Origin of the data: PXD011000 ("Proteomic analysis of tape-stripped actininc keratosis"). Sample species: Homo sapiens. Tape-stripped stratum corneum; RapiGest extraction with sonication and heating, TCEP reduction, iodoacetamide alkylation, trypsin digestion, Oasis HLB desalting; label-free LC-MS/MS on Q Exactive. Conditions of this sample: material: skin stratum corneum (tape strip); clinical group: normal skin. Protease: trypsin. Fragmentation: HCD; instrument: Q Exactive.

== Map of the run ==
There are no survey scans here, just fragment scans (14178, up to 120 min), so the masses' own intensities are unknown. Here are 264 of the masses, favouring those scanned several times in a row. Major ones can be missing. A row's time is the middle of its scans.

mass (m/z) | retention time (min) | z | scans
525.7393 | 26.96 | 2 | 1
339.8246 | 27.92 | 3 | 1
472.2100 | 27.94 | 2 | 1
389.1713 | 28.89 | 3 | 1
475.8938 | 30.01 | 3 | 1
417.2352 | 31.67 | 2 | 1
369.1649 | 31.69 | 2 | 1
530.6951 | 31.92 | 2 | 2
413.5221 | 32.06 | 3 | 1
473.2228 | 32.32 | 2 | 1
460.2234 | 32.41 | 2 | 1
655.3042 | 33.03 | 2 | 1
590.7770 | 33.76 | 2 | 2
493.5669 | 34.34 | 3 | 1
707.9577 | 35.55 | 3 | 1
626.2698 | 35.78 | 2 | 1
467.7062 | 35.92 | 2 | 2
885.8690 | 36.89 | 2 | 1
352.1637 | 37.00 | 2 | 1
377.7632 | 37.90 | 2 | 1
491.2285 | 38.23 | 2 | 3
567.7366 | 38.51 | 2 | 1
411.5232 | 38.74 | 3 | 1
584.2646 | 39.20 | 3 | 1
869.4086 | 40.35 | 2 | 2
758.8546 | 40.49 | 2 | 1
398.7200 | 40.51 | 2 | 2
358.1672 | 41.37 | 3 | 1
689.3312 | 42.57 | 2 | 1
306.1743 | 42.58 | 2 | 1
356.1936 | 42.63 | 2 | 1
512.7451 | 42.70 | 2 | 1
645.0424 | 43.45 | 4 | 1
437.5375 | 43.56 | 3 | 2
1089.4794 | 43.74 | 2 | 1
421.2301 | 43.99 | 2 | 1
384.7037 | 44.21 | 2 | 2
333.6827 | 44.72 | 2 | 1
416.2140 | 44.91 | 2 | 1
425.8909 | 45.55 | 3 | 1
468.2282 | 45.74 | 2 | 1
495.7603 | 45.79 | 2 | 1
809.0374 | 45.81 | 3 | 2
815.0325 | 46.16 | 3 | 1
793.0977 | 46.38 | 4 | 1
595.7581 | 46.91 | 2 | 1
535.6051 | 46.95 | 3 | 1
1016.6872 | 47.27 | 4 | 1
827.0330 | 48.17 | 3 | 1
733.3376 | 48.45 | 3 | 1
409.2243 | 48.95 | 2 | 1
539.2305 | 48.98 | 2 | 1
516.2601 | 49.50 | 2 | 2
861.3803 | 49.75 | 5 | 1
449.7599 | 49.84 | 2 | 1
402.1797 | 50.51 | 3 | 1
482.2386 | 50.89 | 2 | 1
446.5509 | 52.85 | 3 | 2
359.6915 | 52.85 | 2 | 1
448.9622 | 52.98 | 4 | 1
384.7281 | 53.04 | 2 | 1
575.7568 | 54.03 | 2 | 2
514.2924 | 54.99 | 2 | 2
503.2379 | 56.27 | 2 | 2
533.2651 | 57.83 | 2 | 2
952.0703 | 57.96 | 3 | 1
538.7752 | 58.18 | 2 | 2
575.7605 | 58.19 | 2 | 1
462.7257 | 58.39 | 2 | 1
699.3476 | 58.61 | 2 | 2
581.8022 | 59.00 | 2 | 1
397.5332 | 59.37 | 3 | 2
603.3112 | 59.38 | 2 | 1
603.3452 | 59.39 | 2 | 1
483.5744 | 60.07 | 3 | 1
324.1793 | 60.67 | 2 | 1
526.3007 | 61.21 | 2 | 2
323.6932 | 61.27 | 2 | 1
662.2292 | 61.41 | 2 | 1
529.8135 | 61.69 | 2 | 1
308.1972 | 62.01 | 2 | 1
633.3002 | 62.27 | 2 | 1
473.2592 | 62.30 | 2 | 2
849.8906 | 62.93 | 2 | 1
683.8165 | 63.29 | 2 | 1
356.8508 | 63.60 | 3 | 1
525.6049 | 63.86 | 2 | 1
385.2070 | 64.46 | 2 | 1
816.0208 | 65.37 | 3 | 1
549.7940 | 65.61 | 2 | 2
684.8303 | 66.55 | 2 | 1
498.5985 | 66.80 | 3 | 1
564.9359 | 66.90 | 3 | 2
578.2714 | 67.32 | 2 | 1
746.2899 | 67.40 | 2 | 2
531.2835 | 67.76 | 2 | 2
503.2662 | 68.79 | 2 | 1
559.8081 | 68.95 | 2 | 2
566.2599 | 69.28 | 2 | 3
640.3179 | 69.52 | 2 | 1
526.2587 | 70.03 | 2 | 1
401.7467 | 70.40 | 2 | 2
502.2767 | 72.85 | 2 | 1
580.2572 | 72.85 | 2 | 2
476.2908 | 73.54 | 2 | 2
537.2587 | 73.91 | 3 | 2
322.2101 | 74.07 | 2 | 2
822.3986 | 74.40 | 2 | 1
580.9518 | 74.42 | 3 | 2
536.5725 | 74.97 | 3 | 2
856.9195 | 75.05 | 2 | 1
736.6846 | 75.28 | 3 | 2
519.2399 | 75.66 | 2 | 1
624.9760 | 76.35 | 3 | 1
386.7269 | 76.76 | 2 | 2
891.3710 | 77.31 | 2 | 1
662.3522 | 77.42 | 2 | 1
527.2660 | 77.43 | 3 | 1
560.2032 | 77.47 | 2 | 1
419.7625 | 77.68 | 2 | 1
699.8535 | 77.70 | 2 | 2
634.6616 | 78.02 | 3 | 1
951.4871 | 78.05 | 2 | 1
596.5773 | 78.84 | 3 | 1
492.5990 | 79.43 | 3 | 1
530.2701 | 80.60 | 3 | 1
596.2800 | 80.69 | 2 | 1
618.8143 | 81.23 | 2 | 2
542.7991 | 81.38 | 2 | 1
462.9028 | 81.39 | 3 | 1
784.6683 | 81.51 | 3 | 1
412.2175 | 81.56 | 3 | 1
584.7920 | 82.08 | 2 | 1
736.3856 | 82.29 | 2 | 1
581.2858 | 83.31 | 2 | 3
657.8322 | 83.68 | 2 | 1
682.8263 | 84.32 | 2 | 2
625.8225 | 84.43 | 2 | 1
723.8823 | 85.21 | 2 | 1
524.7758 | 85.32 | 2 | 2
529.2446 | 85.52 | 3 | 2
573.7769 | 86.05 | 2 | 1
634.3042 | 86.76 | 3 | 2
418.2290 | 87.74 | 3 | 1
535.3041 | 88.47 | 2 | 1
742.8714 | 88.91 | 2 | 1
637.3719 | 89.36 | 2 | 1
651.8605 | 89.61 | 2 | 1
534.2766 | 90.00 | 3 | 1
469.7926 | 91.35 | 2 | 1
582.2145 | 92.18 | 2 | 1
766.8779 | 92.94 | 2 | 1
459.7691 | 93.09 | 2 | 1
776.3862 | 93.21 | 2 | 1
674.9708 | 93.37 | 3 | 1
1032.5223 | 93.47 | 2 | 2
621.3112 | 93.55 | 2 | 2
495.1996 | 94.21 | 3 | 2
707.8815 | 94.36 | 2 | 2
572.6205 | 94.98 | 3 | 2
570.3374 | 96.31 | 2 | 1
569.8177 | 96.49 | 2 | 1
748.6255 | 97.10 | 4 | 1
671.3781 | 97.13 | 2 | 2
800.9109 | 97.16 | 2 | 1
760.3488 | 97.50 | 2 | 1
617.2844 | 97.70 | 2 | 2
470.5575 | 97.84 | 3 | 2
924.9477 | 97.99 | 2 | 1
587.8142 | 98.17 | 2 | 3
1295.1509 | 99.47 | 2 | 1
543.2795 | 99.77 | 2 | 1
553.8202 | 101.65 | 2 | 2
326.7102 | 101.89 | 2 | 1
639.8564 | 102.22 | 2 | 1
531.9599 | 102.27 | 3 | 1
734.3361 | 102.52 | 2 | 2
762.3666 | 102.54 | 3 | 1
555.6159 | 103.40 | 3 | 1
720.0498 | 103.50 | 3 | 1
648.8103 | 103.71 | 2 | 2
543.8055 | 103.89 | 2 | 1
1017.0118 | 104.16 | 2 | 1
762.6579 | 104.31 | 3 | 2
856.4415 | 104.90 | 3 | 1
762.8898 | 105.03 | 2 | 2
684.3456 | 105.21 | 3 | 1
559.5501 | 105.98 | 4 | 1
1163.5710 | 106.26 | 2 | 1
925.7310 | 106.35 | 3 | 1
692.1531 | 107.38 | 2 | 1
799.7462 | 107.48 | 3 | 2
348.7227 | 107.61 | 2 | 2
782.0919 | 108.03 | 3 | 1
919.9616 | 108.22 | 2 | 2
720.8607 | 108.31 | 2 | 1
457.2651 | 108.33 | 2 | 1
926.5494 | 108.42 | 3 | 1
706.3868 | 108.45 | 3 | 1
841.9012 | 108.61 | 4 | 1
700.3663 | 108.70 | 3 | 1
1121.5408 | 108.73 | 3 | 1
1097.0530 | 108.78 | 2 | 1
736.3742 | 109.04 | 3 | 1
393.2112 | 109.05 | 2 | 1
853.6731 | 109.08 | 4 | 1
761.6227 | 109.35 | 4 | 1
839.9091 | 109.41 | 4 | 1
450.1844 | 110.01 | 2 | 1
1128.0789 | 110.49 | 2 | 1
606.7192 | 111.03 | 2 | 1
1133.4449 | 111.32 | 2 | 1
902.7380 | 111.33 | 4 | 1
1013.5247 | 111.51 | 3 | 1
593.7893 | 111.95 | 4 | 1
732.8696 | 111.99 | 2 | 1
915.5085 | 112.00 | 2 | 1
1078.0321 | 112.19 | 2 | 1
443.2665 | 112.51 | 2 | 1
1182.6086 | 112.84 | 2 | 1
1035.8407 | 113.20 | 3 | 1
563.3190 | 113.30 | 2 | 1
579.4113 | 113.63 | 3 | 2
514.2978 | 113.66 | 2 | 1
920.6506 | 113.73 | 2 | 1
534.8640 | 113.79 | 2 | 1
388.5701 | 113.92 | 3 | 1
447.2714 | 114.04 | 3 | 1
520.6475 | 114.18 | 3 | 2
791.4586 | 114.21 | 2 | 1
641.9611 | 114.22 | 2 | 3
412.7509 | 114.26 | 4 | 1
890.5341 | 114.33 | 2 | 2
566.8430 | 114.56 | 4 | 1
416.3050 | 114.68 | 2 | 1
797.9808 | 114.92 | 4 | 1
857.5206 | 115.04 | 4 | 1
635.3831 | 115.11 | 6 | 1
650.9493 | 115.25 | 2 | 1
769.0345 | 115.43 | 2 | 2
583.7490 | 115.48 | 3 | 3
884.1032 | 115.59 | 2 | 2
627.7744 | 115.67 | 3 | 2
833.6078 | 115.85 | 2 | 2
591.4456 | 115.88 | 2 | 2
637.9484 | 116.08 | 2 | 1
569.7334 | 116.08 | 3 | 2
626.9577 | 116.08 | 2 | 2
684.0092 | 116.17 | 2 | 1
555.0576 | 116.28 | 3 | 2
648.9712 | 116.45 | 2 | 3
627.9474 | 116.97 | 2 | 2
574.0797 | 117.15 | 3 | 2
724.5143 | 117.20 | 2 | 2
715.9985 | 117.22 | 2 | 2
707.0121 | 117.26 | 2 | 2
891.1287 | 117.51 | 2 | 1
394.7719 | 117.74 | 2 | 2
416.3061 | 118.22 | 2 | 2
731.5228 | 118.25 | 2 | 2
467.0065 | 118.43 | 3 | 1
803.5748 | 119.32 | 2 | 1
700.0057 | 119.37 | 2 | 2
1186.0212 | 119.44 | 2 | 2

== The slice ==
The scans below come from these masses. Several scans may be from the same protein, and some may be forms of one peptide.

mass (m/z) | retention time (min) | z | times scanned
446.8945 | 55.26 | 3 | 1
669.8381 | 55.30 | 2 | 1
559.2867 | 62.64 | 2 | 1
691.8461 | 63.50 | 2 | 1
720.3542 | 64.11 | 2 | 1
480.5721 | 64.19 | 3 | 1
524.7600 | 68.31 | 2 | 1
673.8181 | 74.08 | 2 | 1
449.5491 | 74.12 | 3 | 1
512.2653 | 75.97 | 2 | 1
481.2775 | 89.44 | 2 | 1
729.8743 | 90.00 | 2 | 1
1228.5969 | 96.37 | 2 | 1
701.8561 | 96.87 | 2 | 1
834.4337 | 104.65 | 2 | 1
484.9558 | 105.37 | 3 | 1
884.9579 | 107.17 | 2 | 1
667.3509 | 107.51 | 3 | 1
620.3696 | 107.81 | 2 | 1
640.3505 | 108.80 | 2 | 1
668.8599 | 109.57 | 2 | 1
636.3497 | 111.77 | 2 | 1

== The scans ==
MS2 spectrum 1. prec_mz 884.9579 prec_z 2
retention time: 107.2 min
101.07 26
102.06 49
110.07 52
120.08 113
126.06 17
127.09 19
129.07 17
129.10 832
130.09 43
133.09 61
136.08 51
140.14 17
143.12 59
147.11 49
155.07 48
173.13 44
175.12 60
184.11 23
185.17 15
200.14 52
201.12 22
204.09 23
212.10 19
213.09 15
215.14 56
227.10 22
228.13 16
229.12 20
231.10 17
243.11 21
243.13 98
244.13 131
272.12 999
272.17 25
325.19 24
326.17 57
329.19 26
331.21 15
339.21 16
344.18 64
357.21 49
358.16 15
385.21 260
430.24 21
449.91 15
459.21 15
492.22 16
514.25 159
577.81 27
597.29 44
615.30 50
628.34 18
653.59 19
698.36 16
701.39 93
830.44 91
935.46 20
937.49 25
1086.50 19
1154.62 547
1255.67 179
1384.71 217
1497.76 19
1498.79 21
Assignments: 272.12 b2, 129.10 a1, 1154.62 y11, 385.21 b3, 1384.71 y13, 1255.67 y12, 514.25 b4, 244.13 a2, 243.13 internal IE, 701.39 y7, 830.44 y8, 344.18 internal IET, 175.12 y1, 326.17 internal IET-H2O, 215.14 internal TL, 200.14 internal NL-CO, 615.30 b5, 102.06 E immonium, 357.21 a3, 597.29 b5-H2O, 577.81 y11 2+, 329.19 y3, 272.17 y2, 325.19 internal PNL, 184.11 internal PN-CO, 201.12 internal DI-CO, 430.24 y4, 229.12 internal DI, 1497.76 b14, 212.10 internal PN, 628.34 y12 2+, 231.10 internal ET, 228.13 internal NL, 459.21 internal DIET, 213.09 internal ET-H2O, 358.16 internal DIE
Peptide: [Carbamidomethyl]-VDIETPNLEGTLTGPR, 70%
Source protein: Neuroblast differentiation-associated protein AHNAK (AHNAK, Q09666), if the peptide is right

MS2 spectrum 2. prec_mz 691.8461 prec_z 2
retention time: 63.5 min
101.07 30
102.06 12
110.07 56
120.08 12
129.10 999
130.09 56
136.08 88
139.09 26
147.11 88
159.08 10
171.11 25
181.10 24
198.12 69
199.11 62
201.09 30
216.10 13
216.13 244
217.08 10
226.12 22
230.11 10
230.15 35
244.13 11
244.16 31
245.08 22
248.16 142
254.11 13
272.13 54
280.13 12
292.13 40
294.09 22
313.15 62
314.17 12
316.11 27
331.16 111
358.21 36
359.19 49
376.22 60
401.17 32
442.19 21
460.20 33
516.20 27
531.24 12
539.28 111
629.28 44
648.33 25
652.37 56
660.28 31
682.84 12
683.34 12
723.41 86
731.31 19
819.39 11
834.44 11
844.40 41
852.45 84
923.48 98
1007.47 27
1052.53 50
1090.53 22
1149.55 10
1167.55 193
Assignments: 129.10 y1-H2O, 216.13 b2, 1167.55 y10, 248.16 y2, 331.16 b3, 539.28 y4, 923.48 y8, 136.08 Y immonium, 147.11 y1, 723.41 y6, 852.45 y7, 198.12 b2-H2O, 313.15 b3-H2O, 199.11 b2-NH3, 376.22 y3, 652.37 y5, 130.09 y1-NH3, 272.13 internal AEA, 1052.53 y9, 359.19 y3-NH3, 844.40 b8, 292.13 internal YQ, 358.21 y3-H2O, 230.15 y2-H2O, 460.20 b4, 401.17 internal EAEA, 660.28 b6, 201.09 internal EA, 101.07 Q immonium, 1007.47 b9, 316.11 internal DEA, 648.33 y11 2+, 245.08 internal DE, 442.19 b4-H2O, 731.31 b7, 254.11 internal AEA-H2O, 531.24 b5, 102.06 E immonium, 682.84 prec-H2O 2+, 683.34 prec-H2O 2+ isotope, 314.17 internal EAL, 834.44 y7-H2O, 244.13 internal KD, 1149.55 y10-H2O, 230.11 internal QT, 217.08 internal DE-CO
Peptide: SKDEAEALYQTK, 99%
Source protein: Keratin, type II cytoskeletal 1b (KRT77, Q7Z794) (or a close relative)

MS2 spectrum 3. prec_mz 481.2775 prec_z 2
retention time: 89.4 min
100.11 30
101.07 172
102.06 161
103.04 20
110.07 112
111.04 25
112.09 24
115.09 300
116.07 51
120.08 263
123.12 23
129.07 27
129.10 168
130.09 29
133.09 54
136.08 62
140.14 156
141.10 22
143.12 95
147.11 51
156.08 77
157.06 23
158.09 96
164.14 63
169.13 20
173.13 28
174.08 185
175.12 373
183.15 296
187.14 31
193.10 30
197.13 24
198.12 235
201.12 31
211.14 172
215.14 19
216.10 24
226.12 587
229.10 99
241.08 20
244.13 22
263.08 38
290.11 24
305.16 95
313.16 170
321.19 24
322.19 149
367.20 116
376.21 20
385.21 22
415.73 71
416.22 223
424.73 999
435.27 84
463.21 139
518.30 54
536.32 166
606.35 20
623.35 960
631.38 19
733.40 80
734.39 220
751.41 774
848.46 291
Assignments: 424.73 y7 2+, 623.35 y5, 751.41 y6, 226.12 internal PQ, 175.12 y1, 183.15 a2, 848.46 y7, 120.08 F immonium, 198.12 internal PQ-CO, 416.22 y7-NH3 2+, 734.39 y6-NH3, 211.14 b2, 101.07 Q immonium, 536.32 y4, 322.19 y2, 367.20 y6-H2O 2+, 158.09 y1-NH3, 305.16 y2-NH3, 435.27 y3, 733.40 y6-H2O, 415.73 y7-H2O 2+, 187.14 internal TL-CO, 321.19 b3-H2O, 112.09 R-NH3 immonium, 216.10 internal QS, 197.13 internal TL-H2O, 376.21 y6 2+, 215.14 internal TL
Peptide: LPQSTLFR, 99%
Source protein: Serpin B7 (SERPINB7, O75635)

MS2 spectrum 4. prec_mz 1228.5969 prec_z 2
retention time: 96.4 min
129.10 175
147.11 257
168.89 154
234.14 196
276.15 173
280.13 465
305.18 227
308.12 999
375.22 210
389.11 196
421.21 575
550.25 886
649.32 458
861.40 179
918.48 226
Assignments: 308.12 b2, 550.25 b4, 421.21 b3, 280.13 a2, 649.32 b5, 147.11 y1, 918.48 y9, 375.22 y3, 861.40 b7-H2O, 129.10 y1-H2O, 276.15 y2
Peptide: [Carbamidomethyl]-SYIEVTEEGTEATAATGSNIVEK, 40%
Source protein: Serpin B7 (SERPINB7, O75635), if the peptide is right

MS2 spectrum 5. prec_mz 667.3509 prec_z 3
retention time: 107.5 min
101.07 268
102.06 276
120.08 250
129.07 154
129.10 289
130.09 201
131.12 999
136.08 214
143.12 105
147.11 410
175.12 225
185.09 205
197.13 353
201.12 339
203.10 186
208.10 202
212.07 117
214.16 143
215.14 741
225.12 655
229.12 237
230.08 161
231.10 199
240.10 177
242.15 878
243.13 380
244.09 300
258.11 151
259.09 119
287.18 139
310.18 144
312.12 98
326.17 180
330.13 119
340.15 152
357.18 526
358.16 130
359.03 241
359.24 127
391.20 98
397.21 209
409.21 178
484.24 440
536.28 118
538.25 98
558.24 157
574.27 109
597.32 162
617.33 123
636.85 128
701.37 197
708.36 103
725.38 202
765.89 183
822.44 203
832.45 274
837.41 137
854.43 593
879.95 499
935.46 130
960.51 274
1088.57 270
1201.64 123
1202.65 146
Assignments: 242.15 b2, 225.12 b2-NH3, 357.18 b3, 879.95 y15 2+, 102.06 E immonium, 960.51 y8, 832.45 y7, 1088.57 y9, 101.07 Q immonium, 175.12 y1, 822.44 y14 2+, 701.37 y12 2+, 765.89 y13 2+, 340.15 b3-NH3, 1202.65 y10 isotope, 214.16 a2, 935.46 y16-NH3 2+, 636.85 y11 2+, 359.24 y3, 617.33 y5, 1201.64 y10, 330.13 internal EEA, 536.28 y9-NH3 2+, 312.12 internal EEA-H2O
Peptide: LQDLEEALQQSKEELAR, 99%
Source protein: Keratin, type II cytoskeletal 1b (KRT77, Q7Z794) (or a close relative)
Another precursor seems to contribute: ELTTEIDNNIEQISSYK/3 at m/z 666.33, with 147.11 y1, 243.13 b2, 310.18 y2, 397.21 y3, 484.24 y4, 574.27 b5, 597.32 y5, 725.38 y6, 854.43 y7

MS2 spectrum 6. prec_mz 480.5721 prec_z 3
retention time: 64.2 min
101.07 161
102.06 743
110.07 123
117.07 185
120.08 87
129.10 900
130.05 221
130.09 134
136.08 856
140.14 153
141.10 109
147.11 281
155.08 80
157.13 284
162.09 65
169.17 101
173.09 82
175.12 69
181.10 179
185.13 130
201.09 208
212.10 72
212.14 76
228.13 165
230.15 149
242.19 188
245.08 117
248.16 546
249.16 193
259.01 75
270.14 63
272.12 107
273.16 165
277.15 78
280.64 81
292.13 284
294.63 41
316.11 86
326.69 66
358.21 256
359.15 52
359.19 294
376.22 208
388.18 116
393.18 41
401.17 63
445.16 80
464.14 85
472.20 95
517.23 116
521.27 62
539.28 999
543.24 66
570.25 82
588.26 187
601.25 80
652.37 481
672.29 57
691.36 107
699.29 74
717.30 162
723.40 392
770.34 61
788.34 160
Against scan 2, the neutral mass is about 57.02 Da heavier. Recurring here: that scan's y1, y2, y3, y4, y5 and y6. Moved by the same mass: scan 2's b2 to 273.16, b3 to 388.18, b4 to 517.23, b5 to 588.26, b6 to 717.30.
Assignments: 539.28 y4, 129.10 y1-H2O, 136.08 Y immonium, 102.06 E immonium, 248.16 y2, 652.37 y5, 723.40 y6, 359.19 y3-NH3, 292.13 internal YQ, 157.13 internal AL-CO, 147.11 y1, 358.21 y3-H2O, 201.09 internal EA, 376.22 y3, 249.16 internal LY-CO, 588.26 b5, 117.07 a1, 273.16 b2, 717.30 b6, 101.07 Q immonium, 788.34 b7, 230.15 y2-H2O, 130.09 y1-NH3, 185.13 internal AL, 245.08 internal DE, 517.23 b4, 388.18 b3, 272.12 internal AEA, 316.11 internal DEA, 570.25 b5-H2O, 173.09 internal EA-CO, 445.16 internal DEAE, 277.15 internal LY, 699.29 b6-H2O, 326.69 y5 2+, 270.14 y4 2+, 401.17 internal EAEA, 521.27 y4-H2O, 359.15 b6 2+, 294.63 b5 2+, 393.18 internal YQT
Peptide: [Carbamidomethyl]-SKDEAEALYQTK, 60%; alternatively SK[Carbamidomethyl]DEAEALYQTK, 10%
Source protein: Keratin, type II cytoskeletal 1b (KRT77, Q7Z794) (or a close relative), if the peptide is right

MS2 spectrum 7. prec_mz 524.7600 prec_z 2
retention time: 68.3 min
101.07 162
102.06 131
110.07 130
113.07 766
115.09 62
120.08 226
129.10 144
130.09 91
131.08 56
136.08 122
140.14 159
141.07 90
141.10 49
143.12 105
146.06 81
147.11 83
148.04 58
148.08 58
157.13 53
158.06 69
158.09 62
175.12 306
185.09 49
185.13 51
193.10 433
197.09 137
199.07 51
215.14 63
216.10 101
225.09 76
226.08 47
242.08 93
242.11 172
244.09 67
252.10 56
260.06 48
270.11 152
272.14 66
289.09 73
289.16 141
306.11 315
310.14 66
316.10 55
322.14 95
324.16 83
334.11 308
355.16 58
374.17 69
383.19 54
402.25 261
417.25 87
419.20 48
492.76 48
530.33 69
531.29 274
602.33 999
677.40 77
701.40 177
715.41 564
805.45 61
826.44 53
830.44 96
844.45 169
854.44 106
Assignments: 602.33 y5, 715.41 y6, 306.11 a2, 334.11 b2, 175.12 y1, 531.29 y4, 402.25 y3, 844.45 y7, 270.11 b2-CH4SO, 289.16 y2, 102.06 E immonium, 272.14 y2-NH3, 158.09 y1-NH3, 316.10 b2-H2O, 383.19 b3-CH4SO, 826.44 y7-H2O, 492.76 prec-CH4SO 2+, 419.20 a3
Peptide: [Carbamidomethyl]-M[Oxidation]EIAELNR, 90%
Source protein: Keratin, type II cytoskeletal 1b (KRT77, Q7Z794) (or a close relative)

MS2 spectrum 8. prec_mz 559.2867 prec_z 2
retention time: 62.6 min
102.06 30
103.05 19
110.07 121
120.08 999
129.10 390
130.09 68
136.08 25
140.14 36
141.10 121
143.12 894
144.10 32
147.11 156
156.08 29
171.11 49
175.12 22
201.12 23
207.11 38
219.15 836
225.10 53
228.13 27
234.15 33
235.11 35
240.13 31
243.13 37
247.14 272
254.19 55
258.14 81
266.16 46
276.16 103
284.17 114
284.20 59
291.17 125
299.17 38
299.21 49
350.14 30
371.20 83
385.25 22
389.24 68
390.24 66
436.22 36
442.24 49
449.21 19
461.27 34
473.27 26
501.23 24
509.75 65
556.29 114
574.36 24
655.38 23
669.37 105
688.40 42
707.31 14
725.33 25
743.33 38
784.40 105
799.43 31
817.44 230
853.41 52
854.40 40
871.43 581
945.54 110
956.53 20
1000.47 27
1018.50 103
Assignments: 120.08 F immonium, 219.15 a2, 871.43 y8, 129.10 y1-H2O, 247.14 b2, 147.11 y1, 110.07 H immonium, 284.17 y2, 556.29 y5, 784.40 y7, 669.37 y6, 1018.50 y9, 371.20 y3, 130.09 y1-NH3, 509.75 y9 2+, 225.10 internal SH, 853.41 y8-H2O, 442.24 y4, 266.16 y2-H2O, 854.40 y8-NH3, 299.17 internal INA, 207.11 internal FS-CO, 436.22 y8 2+, 235.11 internal FS, 350.14 internal FSD, 228.13 internal IN, 501.23 y9-NH3 2+, 449.21 b4
Peptide: VFSDINASHK, 99%
Source protein: Serpin B7 (SERPINB7, O75635)

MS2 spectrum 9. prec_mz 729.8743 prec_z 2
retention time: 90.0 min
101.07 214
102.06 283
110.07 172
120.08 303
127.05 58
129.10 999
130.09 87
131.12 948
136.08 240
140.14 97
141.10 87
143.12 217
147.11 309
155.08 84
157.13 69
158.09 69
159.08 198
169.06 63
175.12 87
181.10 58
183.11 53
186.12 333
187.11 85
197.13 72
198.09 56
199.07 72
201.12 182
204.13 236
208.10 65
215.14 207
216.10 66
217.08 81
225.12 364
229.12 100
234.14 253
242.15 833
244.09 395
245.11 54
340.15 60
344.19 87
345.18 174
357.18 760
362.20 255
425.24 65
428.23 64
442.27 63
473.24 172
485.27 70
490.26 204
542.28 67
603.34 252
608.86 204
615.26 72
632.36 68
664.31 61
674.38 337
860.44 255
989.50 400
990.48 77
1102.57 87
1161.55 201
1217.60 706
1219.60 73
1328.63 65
Assignments: 129.10 y1-H2O, 242.15 b2, 357.18 b3, 1217.60 y10, 989.50 y8, 244.09 internal QD, 225.12 b2-NH3, 674.38 y6, 147.11 y1, 102.06 E immonium, 860.44 y7, 362.20 y3, 234.14 y2, 603.34 y5, 101.07 Q immonium, 490.26 y4, 201.12 internal DL-CO, 345.18 y3-NH3, 473.24 y4-NH3, 229.12 internal DL, 344.19 y3-H2O, 1102.57 y9, 130.09 y1-NH3, 216.10 internal QS, 1328.63 y11-NH3, 340.15 b3-NH3, 198.09 internal QS-H2O
Peptide: LQDLEE[Carbamidomethyl]ALQQSK, 70%
Source protein: Keratin, type II cytoskeletal 1b (KRT77, Q7Z794) (or a close relative), if the peptide is right

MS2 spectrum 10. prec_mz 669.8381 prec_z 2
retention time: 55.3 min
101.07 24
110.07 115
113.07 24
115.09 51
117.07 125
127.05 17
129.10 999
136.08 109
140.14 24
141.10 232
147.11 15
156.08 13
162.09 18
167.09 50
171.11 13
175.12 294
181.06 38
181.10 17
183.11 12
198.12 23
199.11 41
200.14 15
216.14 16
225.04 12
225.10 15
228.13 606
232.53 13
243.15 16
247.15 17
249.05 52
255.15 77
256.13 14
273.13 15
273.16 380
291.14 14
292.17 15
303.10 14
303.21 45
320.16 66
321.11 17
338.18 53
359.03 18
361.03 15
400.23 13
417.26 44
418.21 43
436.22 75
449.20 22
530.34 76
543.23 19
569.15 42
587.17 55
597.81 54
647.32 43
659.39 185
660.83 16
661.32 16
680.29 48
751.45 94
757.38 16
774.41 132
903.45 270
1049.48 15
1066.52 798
Assignments: 1066.52 y8, 228.13 internal IN, 273.16 b2, 175.12 y1, 903.45 y7, 659.39 y5, 774.41 y6, 117.07 a1, 136.08 Y immonium, 255.15 b2-H2O, 530.34 y4, 436.22 b3, 597.81 y9 2+, 680.29 b5, 303.21 y2, 417.26 y3, 418.21 b3-H2O, 660.83 prec-H2O 2+, 661.32 prec-NH3 2+, 243.15 internal NK, 757.38 y6-NH3, 292.17 internal KY, 200.14 internal IN-CO, 256.13 b2-NH3, 400.23 y3-NH3
Peptide: [Carbamidomethyl]-SKYEDEINKR, 80%
Source protein: Keratin, type II cytoskeletal 1b (KRT77, Q7Z794) (or a close relative), if the peptide is right

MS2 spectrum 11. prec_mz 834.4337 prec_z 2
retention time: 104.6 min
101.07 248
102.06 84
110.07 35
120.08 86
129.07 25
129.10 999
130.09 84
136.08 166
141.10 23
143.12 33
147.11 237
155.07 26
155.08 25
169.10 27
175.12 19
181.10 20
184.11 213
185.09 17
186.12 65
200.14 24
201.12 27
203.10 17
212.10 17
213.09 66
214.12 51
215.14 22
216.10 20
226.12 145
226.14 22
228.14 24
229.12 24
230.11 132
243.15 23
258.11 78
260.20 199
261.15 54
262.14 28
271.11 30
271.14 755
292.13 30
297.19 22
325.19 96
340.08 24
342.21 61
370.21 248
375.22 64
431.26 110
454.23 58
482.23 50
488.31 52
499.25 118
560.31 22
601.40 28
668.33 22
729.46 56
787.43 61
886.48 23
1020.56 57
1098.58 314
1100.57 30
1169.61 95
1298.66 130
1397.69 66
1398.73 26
Assignments: 129.10 a1, 271.14 b2, 1098.58 y11, 370.21 b3, 147.11 y1, 1298.66 y13, 499.25 b4, 431.26 y5, 1169.61 y12, 102.06 E immonium, 130.09 y1-NH3, 213.09 internal PD, 186.12 y2-H2O, 342.21 a3, 787.43 y8, 261.15 y3, 214.12 internal NV, 482.23 b4-NH3, 201.12 internal VE-CO, 169.10 internal AP, 228.14 internal NL, 229.12 internal VE, 200.14 internal NL-CO, 243.15 a2, 141.10 internal AP-CO, 668.33 internal PDVNLE, 560.31 y6, 185.09 internal PD-CO
Peptide: [Carbamidomethyl]-VNVEAPDVNLEGLGGK, 75%
Source protein: Neuroblast differentiation-associated protein AHNAK (AHNAK, Q09666), if the peptide is right

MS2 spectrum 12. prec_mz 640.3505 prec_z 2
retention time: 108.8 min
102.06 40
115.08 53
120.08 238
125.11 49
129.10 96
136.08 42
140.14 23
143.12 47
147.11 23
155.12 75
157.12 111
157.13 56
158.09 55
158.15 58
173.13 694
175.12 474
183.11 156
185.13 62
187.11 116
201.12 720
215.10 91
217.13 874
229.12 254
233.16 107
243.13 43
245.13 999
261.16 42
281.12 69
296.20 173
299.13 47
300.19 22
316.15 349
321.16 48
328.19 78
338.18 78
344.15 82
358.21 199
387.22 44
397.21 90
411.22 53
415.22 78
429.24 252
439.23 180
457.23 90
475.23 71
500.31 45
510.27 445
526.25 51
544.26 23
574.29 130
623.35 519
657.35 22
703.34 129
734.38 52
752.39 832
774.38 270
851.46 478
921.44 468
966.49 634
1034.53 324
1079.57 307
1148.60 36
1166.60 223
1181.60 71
Assignments: 752.39 y6, 201.12 b2, 173.13 a2, 966.49 y8, 623.35 y5, 851.46 y7, 175.12 y1, 510.27 y4, 316.15 internal SLD, 1079.57 y9, 229.12 internal LD, 429.24 b4, 1166.60 y10, 439.23 y3, 296.20 b3-H2O, 183.11 b2-H2O, 187.11 internal DV-CO, 215.10 internal DV, 457.23 internal LDVE, 344.15 internal DVE, 328.19 internal LDV, 338.18 y2, 415.22 internal SLDV, 185.13 internal IA, 157.13 internal IA-CO, 158.09 y1-NH3, 411.22 b4-H2O, 734.38 y6-H2O, 321.16 y2-NH3, 243.13 internal EI, 136.08 Y immonium, 102.06 E immonium, 1148.60 y10-H2O, 657.35 b6
Peptide: LSLDVEIATYR, 99%
Source protein: Keratin, type II cytoskeletal 1b (KRT77, Q7Z794) (or a close relative)

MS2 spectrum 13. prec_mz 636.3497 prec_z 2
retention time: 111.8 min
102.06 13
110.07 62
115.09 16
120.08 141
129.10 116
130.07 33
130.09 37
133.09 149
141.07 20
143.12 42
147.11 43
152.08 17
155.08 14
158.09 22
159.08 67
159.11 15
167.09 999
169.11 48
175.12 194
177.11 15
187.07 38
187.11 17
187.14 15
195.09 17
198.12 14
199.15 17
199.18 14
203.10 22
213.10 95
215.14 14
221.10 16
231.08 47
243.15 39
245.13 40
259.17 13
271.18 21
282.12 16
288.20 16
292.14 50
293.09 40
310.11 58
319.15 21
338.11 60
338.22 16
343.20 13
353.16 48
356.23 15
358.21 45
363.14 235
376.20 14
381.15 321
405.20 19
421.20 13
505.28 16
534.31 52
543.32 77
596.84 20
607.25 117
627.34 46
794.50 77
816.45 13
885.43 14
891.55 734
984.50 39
Assignments: 891.55 y7, 381.15 b3, 363.14 b3-H2O, 175.12 y1, 120.08 F immonium, 543.32 y8 2+, 794.50 y6, 159.08 a2, 110.07 H immonium, 310.11 internal DH[Carbamidomethyl], 292.14 internal H[Carbamidomethyl]P, 353.16 a3, 627.34 prec-H2O 2+, 358.21 internal PFL, 245.13 internal PF, 984.50 b8, 187.07 b2, 158.09 y1-NH3, 271.18 y2-NH3, 288.20 y2, 282.12 internal DH[Carbamidomethyl]-CO, 885.43 b7
Peptide: ADH[Carbamidomethyl]PFLFVIR, 75%
Source protein: Serpin B7 (SERPINB7, O75635), if the peptide is right

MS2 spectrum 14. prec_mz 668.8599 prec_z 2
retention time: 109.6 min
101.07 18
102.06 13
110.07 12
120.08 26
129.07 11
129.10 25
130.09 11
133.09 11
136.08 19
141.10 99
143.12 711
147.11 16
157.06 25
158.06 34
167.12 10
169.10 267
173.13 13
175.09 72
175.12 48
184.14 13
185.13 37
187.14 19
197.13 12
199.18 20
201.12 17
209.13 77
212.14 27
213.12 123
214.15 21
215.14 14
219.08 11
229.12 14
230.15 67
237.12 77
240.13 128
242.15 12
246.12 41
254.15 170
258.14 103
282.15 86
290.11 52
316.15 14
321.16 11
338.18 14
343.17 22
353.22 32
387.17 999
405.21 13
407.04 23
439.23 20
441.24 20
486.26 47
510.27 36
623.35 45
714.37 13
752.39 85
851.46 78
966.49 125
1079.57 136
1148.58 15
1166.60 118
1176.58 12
Compared with scan 12, this peptide measures about 57.02 Da heavier. The peaks in common include that scan's y3, y4, y5, y6, y7, y8, y9 and y10. Shifted by that mass: that scan's b2 to 258.14, b4 to 486.26, b6 to 714.37.
Assignments: 143.12 a1, 1079.57 y9, 240.13 b2-H2O, 966.49 y8, 1166.60 y10, 258.14 b2, 752.39 y6, 851.46 y7, 230.15 a2, 175.12 y1, 486.26 b4, 623.35 y5, 185.13 internal IA, 510.27 y4, 353.22 b3-H2O, 439.23 y3, 136.08 Y immonium, 201.12 internal SL, 229.12 internal LD, 316.15 internal SLD, 338.18 y2, 102.06 E immonium, 173.13 internal SL-CO, 714.37 b6, 321.16 y2-NH3
Peptide: [Carbamidomethyl]-LSLDVEIATYR, 85%
Source protein: Keratin, type II cytoskeletal 1b (KRT77, Q7Z794) (or a close relative)

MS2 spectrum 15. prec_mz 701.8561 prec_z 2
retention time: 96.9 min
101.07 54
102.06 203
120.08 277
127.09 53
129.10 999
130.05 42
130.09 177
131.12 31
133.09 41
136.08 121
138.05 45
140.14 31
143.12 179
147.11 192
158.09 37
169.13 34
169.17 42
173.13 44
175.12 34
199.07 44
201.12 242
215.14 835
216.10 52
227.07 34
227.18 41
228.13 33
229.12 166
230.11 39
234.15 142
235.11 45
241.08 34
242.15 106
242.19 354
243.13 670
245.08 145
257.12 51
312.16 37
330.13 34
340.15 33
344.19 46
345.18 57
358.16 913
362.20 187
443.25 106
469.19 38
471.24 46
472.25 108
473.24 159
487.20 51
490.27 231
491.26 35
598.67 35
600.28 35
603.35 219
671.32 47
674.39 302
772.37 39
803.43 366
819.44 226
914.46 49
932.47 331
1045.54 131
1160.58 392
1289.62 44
Assignments: 129.10 y1-H2O, 358.16 b3, 215.14 a2, 243.13 b2, 1160.58 y10, 803.43 y7, 932.47 y8, 674.39 y6, 201.12 internal DL-CO, 490.27 y4, 603.35 y5, 102.06 E immonium, 147.11 y1, 362.20 y3, 130.09 y1-NH3, 229.12 internal DL, 473.24 y4-NH3, 245.08 internal Q[Deamidated]D, 234.15 y2, 1045.54 y9, 472.25 y4-H2O, 242.15 internal LQ, 443.25 a4, 345.18 y3-NH3, 101.07 Q immonium, 216.10 internal QS, 487.20 internal Q[Deamidated]DLE, 257.12 internal QQ, 914.46 y8-H2O, 471.24 b4, 344.19 y3-H2O, 1289.62 y11, 600.28 b5, 330.13 internal EEA, 340.15 b3-H2O
Peptide: LQ[Deamidated]DLEEALQQSK, 99%
Source protein: Keratin, type II cytoskeletal 1b (KRT77, Q7Z794) (or a close relative)

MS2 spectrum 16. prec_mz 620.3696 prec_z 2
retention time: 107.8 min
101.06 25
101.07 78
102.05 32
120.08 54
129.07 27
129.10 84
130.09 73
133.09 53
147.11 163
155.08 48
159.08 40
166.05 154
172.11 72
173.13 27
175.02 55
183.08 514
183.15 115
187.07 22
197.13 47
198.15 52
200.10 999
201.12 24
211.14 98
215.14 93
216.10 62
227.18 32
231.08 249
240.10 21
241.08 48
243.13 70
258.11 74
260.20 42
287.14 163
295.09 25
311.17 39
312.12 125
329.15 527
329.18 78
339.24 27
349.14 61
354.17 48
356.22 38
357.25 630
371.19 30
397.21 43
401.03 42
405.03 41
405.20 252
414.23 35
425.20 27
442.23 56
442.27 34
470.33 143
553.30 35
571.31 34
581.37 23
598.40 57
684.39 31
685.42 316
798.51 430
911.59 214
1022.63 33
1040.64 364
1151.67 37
Assignments: 200.10 b2, 357.25 y3, 329.15 b3, 183.08 b2-NH3, 798.51 y7, 1040.64 y9, 685.42 y6, 911.59 y8, 147.11 y1, 470.33 y4, 312.12 b3-NH3, 183.15 internal LP-CO, 211.14 internal LP, 215.14 internal EI-CO, 129.10 y1-H2O, 329.18 internal LSQ, 101.07 Q immonium, 258.11 internal QE, 130.09 y1-NH3, 172.11 a2, 243.13 internal EI, 216.10 internal SQ, 598.40 y5, 442.23 b4, 260.20 y2, 311.17 internal LSQ-H2O, 356.22 internal EIL, 1151.67 y10-NH3, 1022.63 y9-H2O, 227.18 internal IL, 102.05 E immonium, 371.19 internal QEI, 173.13 internal LS-CO, 339.24 y3-H2O, 425.20 b4-NH3, 201.12 internal LS, 581.37 y5-NH3, 240.10 internal QE-H2O
Peptide: AQEILSQLPIK, 99%
Source protein: Glutaredoxin-1 (GLRX, P35754)

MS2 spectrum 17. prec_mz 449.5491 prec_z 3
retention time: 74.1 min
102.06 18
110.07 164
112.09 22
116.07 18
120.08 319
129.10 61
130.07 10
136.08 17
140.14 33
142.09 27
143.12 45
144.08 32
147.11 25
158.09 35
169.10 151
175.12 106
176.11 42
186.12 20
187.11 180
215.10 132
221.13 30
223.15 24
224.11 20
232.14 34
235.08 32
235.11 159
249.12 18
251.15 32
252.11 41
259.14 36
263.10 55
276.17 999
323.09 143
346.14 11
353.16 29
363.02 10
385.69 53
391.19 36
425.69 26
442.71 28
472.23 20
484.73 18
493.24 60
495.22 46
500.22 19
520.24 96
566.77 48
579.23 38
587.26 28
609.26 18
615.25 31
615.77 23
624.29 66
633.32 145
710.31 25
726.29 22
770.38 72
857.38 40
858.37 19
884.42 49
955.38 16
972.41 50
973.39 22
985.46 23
Assignments: 276.17 y2, 120.08 F immonium, 187.11 a2, 110.07 H immonium, 235.11 internal DF-CO, 633.32 y5, 215.10 b2, 175.12 y1, 520.24 y4, 770.38 y6, 624.29 y10 2+, 493.24 y8 2+, 263.10 internal DF, 385.69 y6 2+, 884.42 y7, 566.77 y9 2+, 495.22 internal HLED, 252.11 y4-NH3 2+, 259.14 y2-NH3, 391.19 y3, 158.09 y1-NH3, 251.15 internal HL, 221.13 internal FT-CO, 353.16 internal TNH, 442.71 y7 2+, 223.15 internal HL-CO, 615.77 y10-NH3 2+, 112.09 R-NH3 immonium, 500.22 internal FTNH, 484.73 y8-NH3 2+, 249.12 internal FT, 102.06 E immonium
Peptide: VDFTNHLEDTR, 99%
Source protein: Serpin B7 (SERPINB7, O75635)

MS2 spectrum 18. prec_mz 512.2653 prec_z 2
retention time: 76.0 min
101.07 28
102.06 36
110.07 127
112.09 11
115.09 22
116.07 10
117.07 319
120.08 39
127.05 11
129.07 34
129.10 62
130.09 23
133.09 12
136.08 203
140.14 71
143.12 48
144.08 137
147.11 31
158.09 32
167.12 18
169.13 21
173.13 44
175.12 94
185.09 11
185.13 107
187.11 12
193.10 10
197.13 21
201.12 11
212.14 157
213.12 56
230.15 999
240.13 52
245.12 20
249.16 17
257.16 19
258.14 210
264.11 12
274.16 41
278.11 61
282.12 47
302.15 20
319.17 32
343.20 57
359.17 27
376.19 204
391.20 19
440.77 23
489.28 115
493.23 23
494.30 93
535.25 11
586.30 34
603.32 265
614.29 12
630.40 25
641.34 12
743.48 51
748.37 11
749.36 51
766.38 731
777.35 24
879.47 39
Assignments: 230.15 a2, 766.38 y7, 117.07 a1, 603.32 y6, 258.14 b2, 376.19 y4, 136.08 Y immonium, 489.28 y5, 175.12 y1, 278.11 internal YN, 240.13 b2-H2O, 749.36 y7-NH3, 879.47 y8, 586.30 y6-NH3, 319.17 y3, 158.09 y1-NH3, 359.17 y4-NH3, 302.15 y3-NH3, 245.12 y2-NH3, 391.20 internal LYN, 748.37 y7-H2O, 535.25 b4, 112.09 R-NH3 immonium
Peptide: [Carbamidomethyl]-SLYNLGGSR, 85%
Source protein: Keratin, type II cytoskeletal 1b (KRT77, Q7Z794) (or a close relative)

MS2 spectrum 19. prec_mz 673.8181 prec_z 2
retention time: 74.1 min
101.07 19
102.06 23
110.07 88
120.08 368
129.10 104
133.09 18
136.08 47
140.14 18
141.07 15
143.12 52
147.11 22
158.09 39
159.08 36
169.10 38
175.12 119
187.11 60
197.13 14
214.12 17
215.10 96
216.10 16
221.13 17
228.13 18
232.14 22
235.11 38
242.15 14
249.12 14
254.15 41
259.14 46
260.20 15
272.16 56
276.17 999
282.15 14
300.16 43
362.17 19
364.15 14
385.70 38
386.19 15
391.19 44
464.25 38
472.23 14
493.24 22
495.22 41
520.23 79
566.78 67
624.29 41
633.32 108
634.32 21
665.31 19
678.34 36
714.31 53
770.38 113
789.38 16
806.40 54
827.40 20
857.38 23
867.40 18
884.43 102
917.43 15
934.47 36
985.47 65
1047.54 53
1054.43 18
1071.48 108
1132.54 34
Same neutral mass as scan 17, in a different charge state and at about the same time. The peaks in common include scan 17's y4, y5, y6, y6 2+, y7, y8 2+, y9 2+ and y10 2+.
Assignments: 276.17 y2, 120.08 F immonium, 175.12 y1, 770.38 y6, 633.32 y5, 1071.48 b9, 884.43 y7, 215.10 b2, 110.07 H immonium, 520.23 y4, 566.78 y9 2+, 985.47 y8, 187.11 a2, 714.31 b6, 259.14 y2-NH3, 391.19 y3, 624.29 y10 2+, 495.22 internal HLED, 158.09 y1-NH3, 385.70 y6 2+, 1132.54 y9, 102.06 E immonium, 493.24 y8 2+, 827.40 b7, 362.17 b3, 665.31 prec-NH3 2+, 1054.43 b9-NH3, 867.40 y7-NH3, 221.13 internal FT-CO, 216.10 internal TN, 364.15 internal DFT, 249.12 internal FT
Peptide: VDFTNHLEDTR, 99%
Source protein: Serpin B7 (SERPINB7, O75635)

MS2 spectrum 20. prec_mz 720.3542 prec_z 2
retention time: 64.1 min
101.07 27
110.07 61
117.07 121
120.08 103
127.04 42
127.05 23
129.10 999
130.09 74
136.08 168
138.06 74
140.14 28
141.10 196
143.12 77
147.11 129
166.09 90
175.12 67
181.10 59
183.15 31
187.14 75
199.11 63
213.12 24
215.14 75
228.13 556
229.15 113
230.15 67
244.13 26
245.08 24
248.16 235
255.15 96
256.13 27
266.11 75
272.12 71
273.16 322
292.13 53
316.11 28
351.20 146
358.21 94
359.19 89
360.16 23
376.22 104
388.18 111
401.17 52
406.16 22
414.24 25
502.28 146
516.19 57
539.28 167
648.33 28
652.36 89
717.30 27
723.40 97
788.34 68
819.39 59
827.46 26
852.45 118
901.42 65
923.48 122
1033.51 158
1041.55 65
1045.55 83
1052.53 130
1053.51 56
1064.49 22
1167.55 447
Compared with scan 2, the neutral mass is about 57.02 Da heavier. Shared peaks include scan 2's y4, y5, y6, y7, y8, y9, y10 and y11 2+. Shifted by that mass: scan 2's b2 to 273.16, b3 to 388.18, b6 to 717.30, b7 to 788.34, b8 to 901.42.
Assignments: 129.10 y1-H2O, 1167.55 y10, 273.16 b2, 248.16 y2, 136.08 Y immonium, 539.28 y4, 1052.53 y9, 147.11 y1, 923.48 y8, 117.07 a1, 852.45 y7, 388.18 b3, 376.22 y3, 723.40 y6, 255.15 b2-H2O, 358.21 y3-H2O, 359.19 y3-NH3, 652.36 y5, 130.09 y1-NH3, 272.12 internal AEA, 788.34 b7, 230.15 y2-H2O, 901.42 b8, 292.13 internal YQ, 401.17 internal EAEA, 648.33 y11 2+, 316.11 internal DEA, 256.13 b2-NH3, 717.30 b6, 101.07 Q immonium, 244.13 internal KD, 245.08 internal DE, 1064.49 b9
Peptide: [Carbamidomethyl]-SKDEAEALYQTK, 85%
Source protein: Keratin, type II cytoskeletal 1b (KRT77, Q7Z794) (or a close relative)

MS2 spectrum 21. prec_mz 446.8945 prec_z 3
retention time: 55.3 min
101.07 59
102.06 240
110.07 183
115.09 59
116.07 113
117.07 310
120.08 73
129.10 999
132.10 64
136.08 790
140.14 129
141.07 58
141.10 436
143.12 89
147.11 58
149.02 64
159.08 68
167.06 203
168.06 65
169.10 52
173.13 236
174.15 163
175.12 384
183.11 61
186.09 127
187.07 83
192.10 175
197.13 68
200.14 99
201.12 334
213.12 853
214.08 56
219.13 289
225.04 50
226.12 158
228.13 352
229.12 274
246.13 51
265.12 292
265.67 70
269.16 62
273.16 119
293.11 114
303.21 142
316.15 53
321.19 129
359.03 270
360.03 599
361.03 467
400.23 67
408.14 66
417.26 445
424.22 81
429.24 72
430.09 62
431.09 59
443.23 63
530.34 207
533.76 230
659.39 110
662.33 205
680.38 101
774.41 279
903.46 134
Assignments: 136.08 Y immonium, 417.26 y3, 175.12 y1, 117.07 a1, 774.41 y6, 102.06 E immonium, 533.76 y8 2+, 530.34 y4, 303.21 y2, 903.46 y7, 321.19 y5-H2O 2+, 273.16 b2, 659.39 y5, 265.67 y4 2+, 400.23 y3-NH3, 408.14 internal YED, 443.23 y7-H2O 2+
Peptide: [Carbamidomethyl]-SKYEDEINKR, 70%
Source protein: Keratin, type II cytoskeletal 1b (KRT77, Q7Z794) (or a close relative), if the peptide is right

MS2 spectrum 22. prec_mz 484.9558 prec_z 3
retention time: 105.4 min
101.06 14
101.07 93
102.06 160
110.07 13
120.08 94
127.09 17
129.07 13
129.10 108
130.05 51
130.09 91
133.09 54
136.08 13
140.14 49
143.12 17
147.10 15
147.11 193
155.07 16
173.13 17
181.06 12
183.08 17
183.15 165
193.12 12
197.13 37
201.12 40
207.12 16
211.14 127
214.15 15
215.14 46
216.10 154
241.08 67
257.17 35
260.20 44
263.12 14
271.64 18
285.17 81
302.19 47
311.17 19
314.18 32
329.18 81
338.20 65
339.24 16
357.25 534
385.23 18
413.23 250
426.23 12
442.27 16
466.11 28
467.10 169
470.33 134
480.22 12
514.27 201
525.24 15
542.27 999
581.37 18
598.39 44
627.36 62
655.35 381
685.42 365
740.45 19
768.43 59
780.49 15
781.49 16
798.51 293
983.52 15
Against scan 16, the neutral mass is about 213.12 Da heavier. Recurring here: that scan's y1, y2, y3, y4, y5, y6 and y7. Shifted by that mass: that scan's b2 to 413.23 (b3 here), b3 to 542.27 (b4 here), b4 to 655.35 (b5 here).
Assignments: 542.27 b4, 357.25 y3, 655.35 b5, 685.42 y6, 798.51 y7, 413.23 b3, 514.27 a4, 147.11 y1, 183.15 internal LP-CO, 102.06 E immonium, 216.10 internal SQ, 470.33 y4, 211.14 internal LP, 129.10 y1-H2O, 101.07 Q immonium, 130.09 y1-NH3, 285.17 b2, 329.18 internal LSQ, 627.36 a5, 768.43 b6, 598.39 y5, 260.20 y2, 201.12 internal LS, 257.17 a2, 311.17 internal LSQ-H2O, 740.45 a6, 271.64 b4 2+, 385.23 a3, 581.37 y5-NH3, 173.13 internal LS-CO, 207.12 b3 2+, 339.24 y3-H2O, 442.27 internal ILSQ, 780.49 y7-H2O, 525.24 b4-NH3, 983.52 b8, 263.12 b4-NH3 2+, 426.23 internal SQLP
Peptide: [Carbamidomethyl]-RAQEILSQLPIK, 70%
Source protein: Glutaredoxin-1 (GLRX, P35754), if the peptide is right

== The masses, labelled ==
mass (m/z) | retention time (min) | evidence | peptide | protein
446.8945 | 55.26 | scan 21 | [Carbamidomethyl]-SKYEDEINKR (uncertain) | KRT77 (or a close relative), if the peptide is right
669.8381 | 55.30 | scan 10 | [Carbamidomethyl]-SKYEDEINKR (uncertain) | KRT77 (or a close relative), if the peptide is right
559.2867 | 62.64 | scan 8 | VFSDINASHK | SERPINB7
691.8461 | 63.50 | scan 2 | SKDEAEALYQTK | KRT77 (or a close relative)
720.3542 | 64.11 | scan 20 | [Carbamidomethyl]-SKDEAEALYQTK | KRT77 (or a close relative)
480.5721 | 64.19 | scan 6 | [Carbamidomethyl]-SKDEAEALYQTK (uncertain) | KRT77 (or a close relative), if the peptide is right
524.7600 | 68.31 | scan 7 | [Carbamidomethyl]-M[Oxidation]EIAELNR | KRT77 (or a close relative)
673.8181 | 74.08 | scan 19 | VDFTNHLEDTR | SERPINB7
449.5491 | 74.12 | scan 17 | VDFTNHLEDTR | SERPINB7
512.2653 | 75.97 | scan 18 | [Carbamidomethyl]-SLYNLGGSR | KRT77 (or a close relative)
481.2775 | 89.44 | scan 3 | LPQSTLFR | SERPINB7
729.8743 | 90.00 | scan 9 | LQDLEE[Carbamidomethyl]ALQQSK (uncertain) | KRT77 (or a close relative), if the peptide is right
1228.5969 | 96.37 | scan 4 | [Carbamidomethyl]-SYIEVTEEGTEATAATGSNIVEK (only a guess) | SERPINB7, if the peptide is right
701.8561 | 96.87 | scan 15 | LQ[Deamidated]DLEEALQQSK | KRT77 (or a close relative)
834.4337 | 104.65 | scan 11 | [Carbamidomethyl]-VNVEAPDVNLEGLGGK (uncertain) | AHNAK, if the peptide is right
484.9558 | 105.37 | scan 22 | [Carbamidomethyl]-RAQEILSQLPIK (uncertain) | GLRX, if the peptide is right
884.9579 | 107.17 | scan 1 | [Carbamidomethyl]-VDIETPNLEGTLTGPR (uncertain) | AHNAK, if the peptide is right
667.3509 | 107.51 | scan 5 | LQDLEEALQQSKEELAR | KRT77 (or a close relative)
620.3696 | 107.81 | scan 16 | AQEILSQLPIK | GLRX
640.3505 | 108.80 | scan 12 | LSLDVEIATYR | KRT77 (or a close relative)
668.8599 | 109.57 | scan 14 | [Carbamidomethyl]-LSLDVEIATYR | KRT77 (or a close relative)
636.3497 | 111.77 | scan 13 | ADH[Carbamidomethyl]PFLFVIR (uncertain) | SERPINB7, if the peptide is right

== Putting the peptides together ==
- Scans 2, 5, 7, 12, 14, 15, 18 and 20: 6 peptides of Keratin, type II cytoskeletal 1b (KRT77, Q7Z794). These scans cover residues 60-68, 349-360, 380-387, 428-444 and 457-467 of its 578 residues. 1 of the peptides could also come from a close relative. Scans 6, 9, 10 and 21 may belong here too.
- Scans 3, 8, 17 and 19: 3 peptides of Serpin B7 (SERPINB7, O75635). These scans cover residues 83-92, 129-139 and 349-356 of its 380 residues. Scans 4 and 13 may belong here too.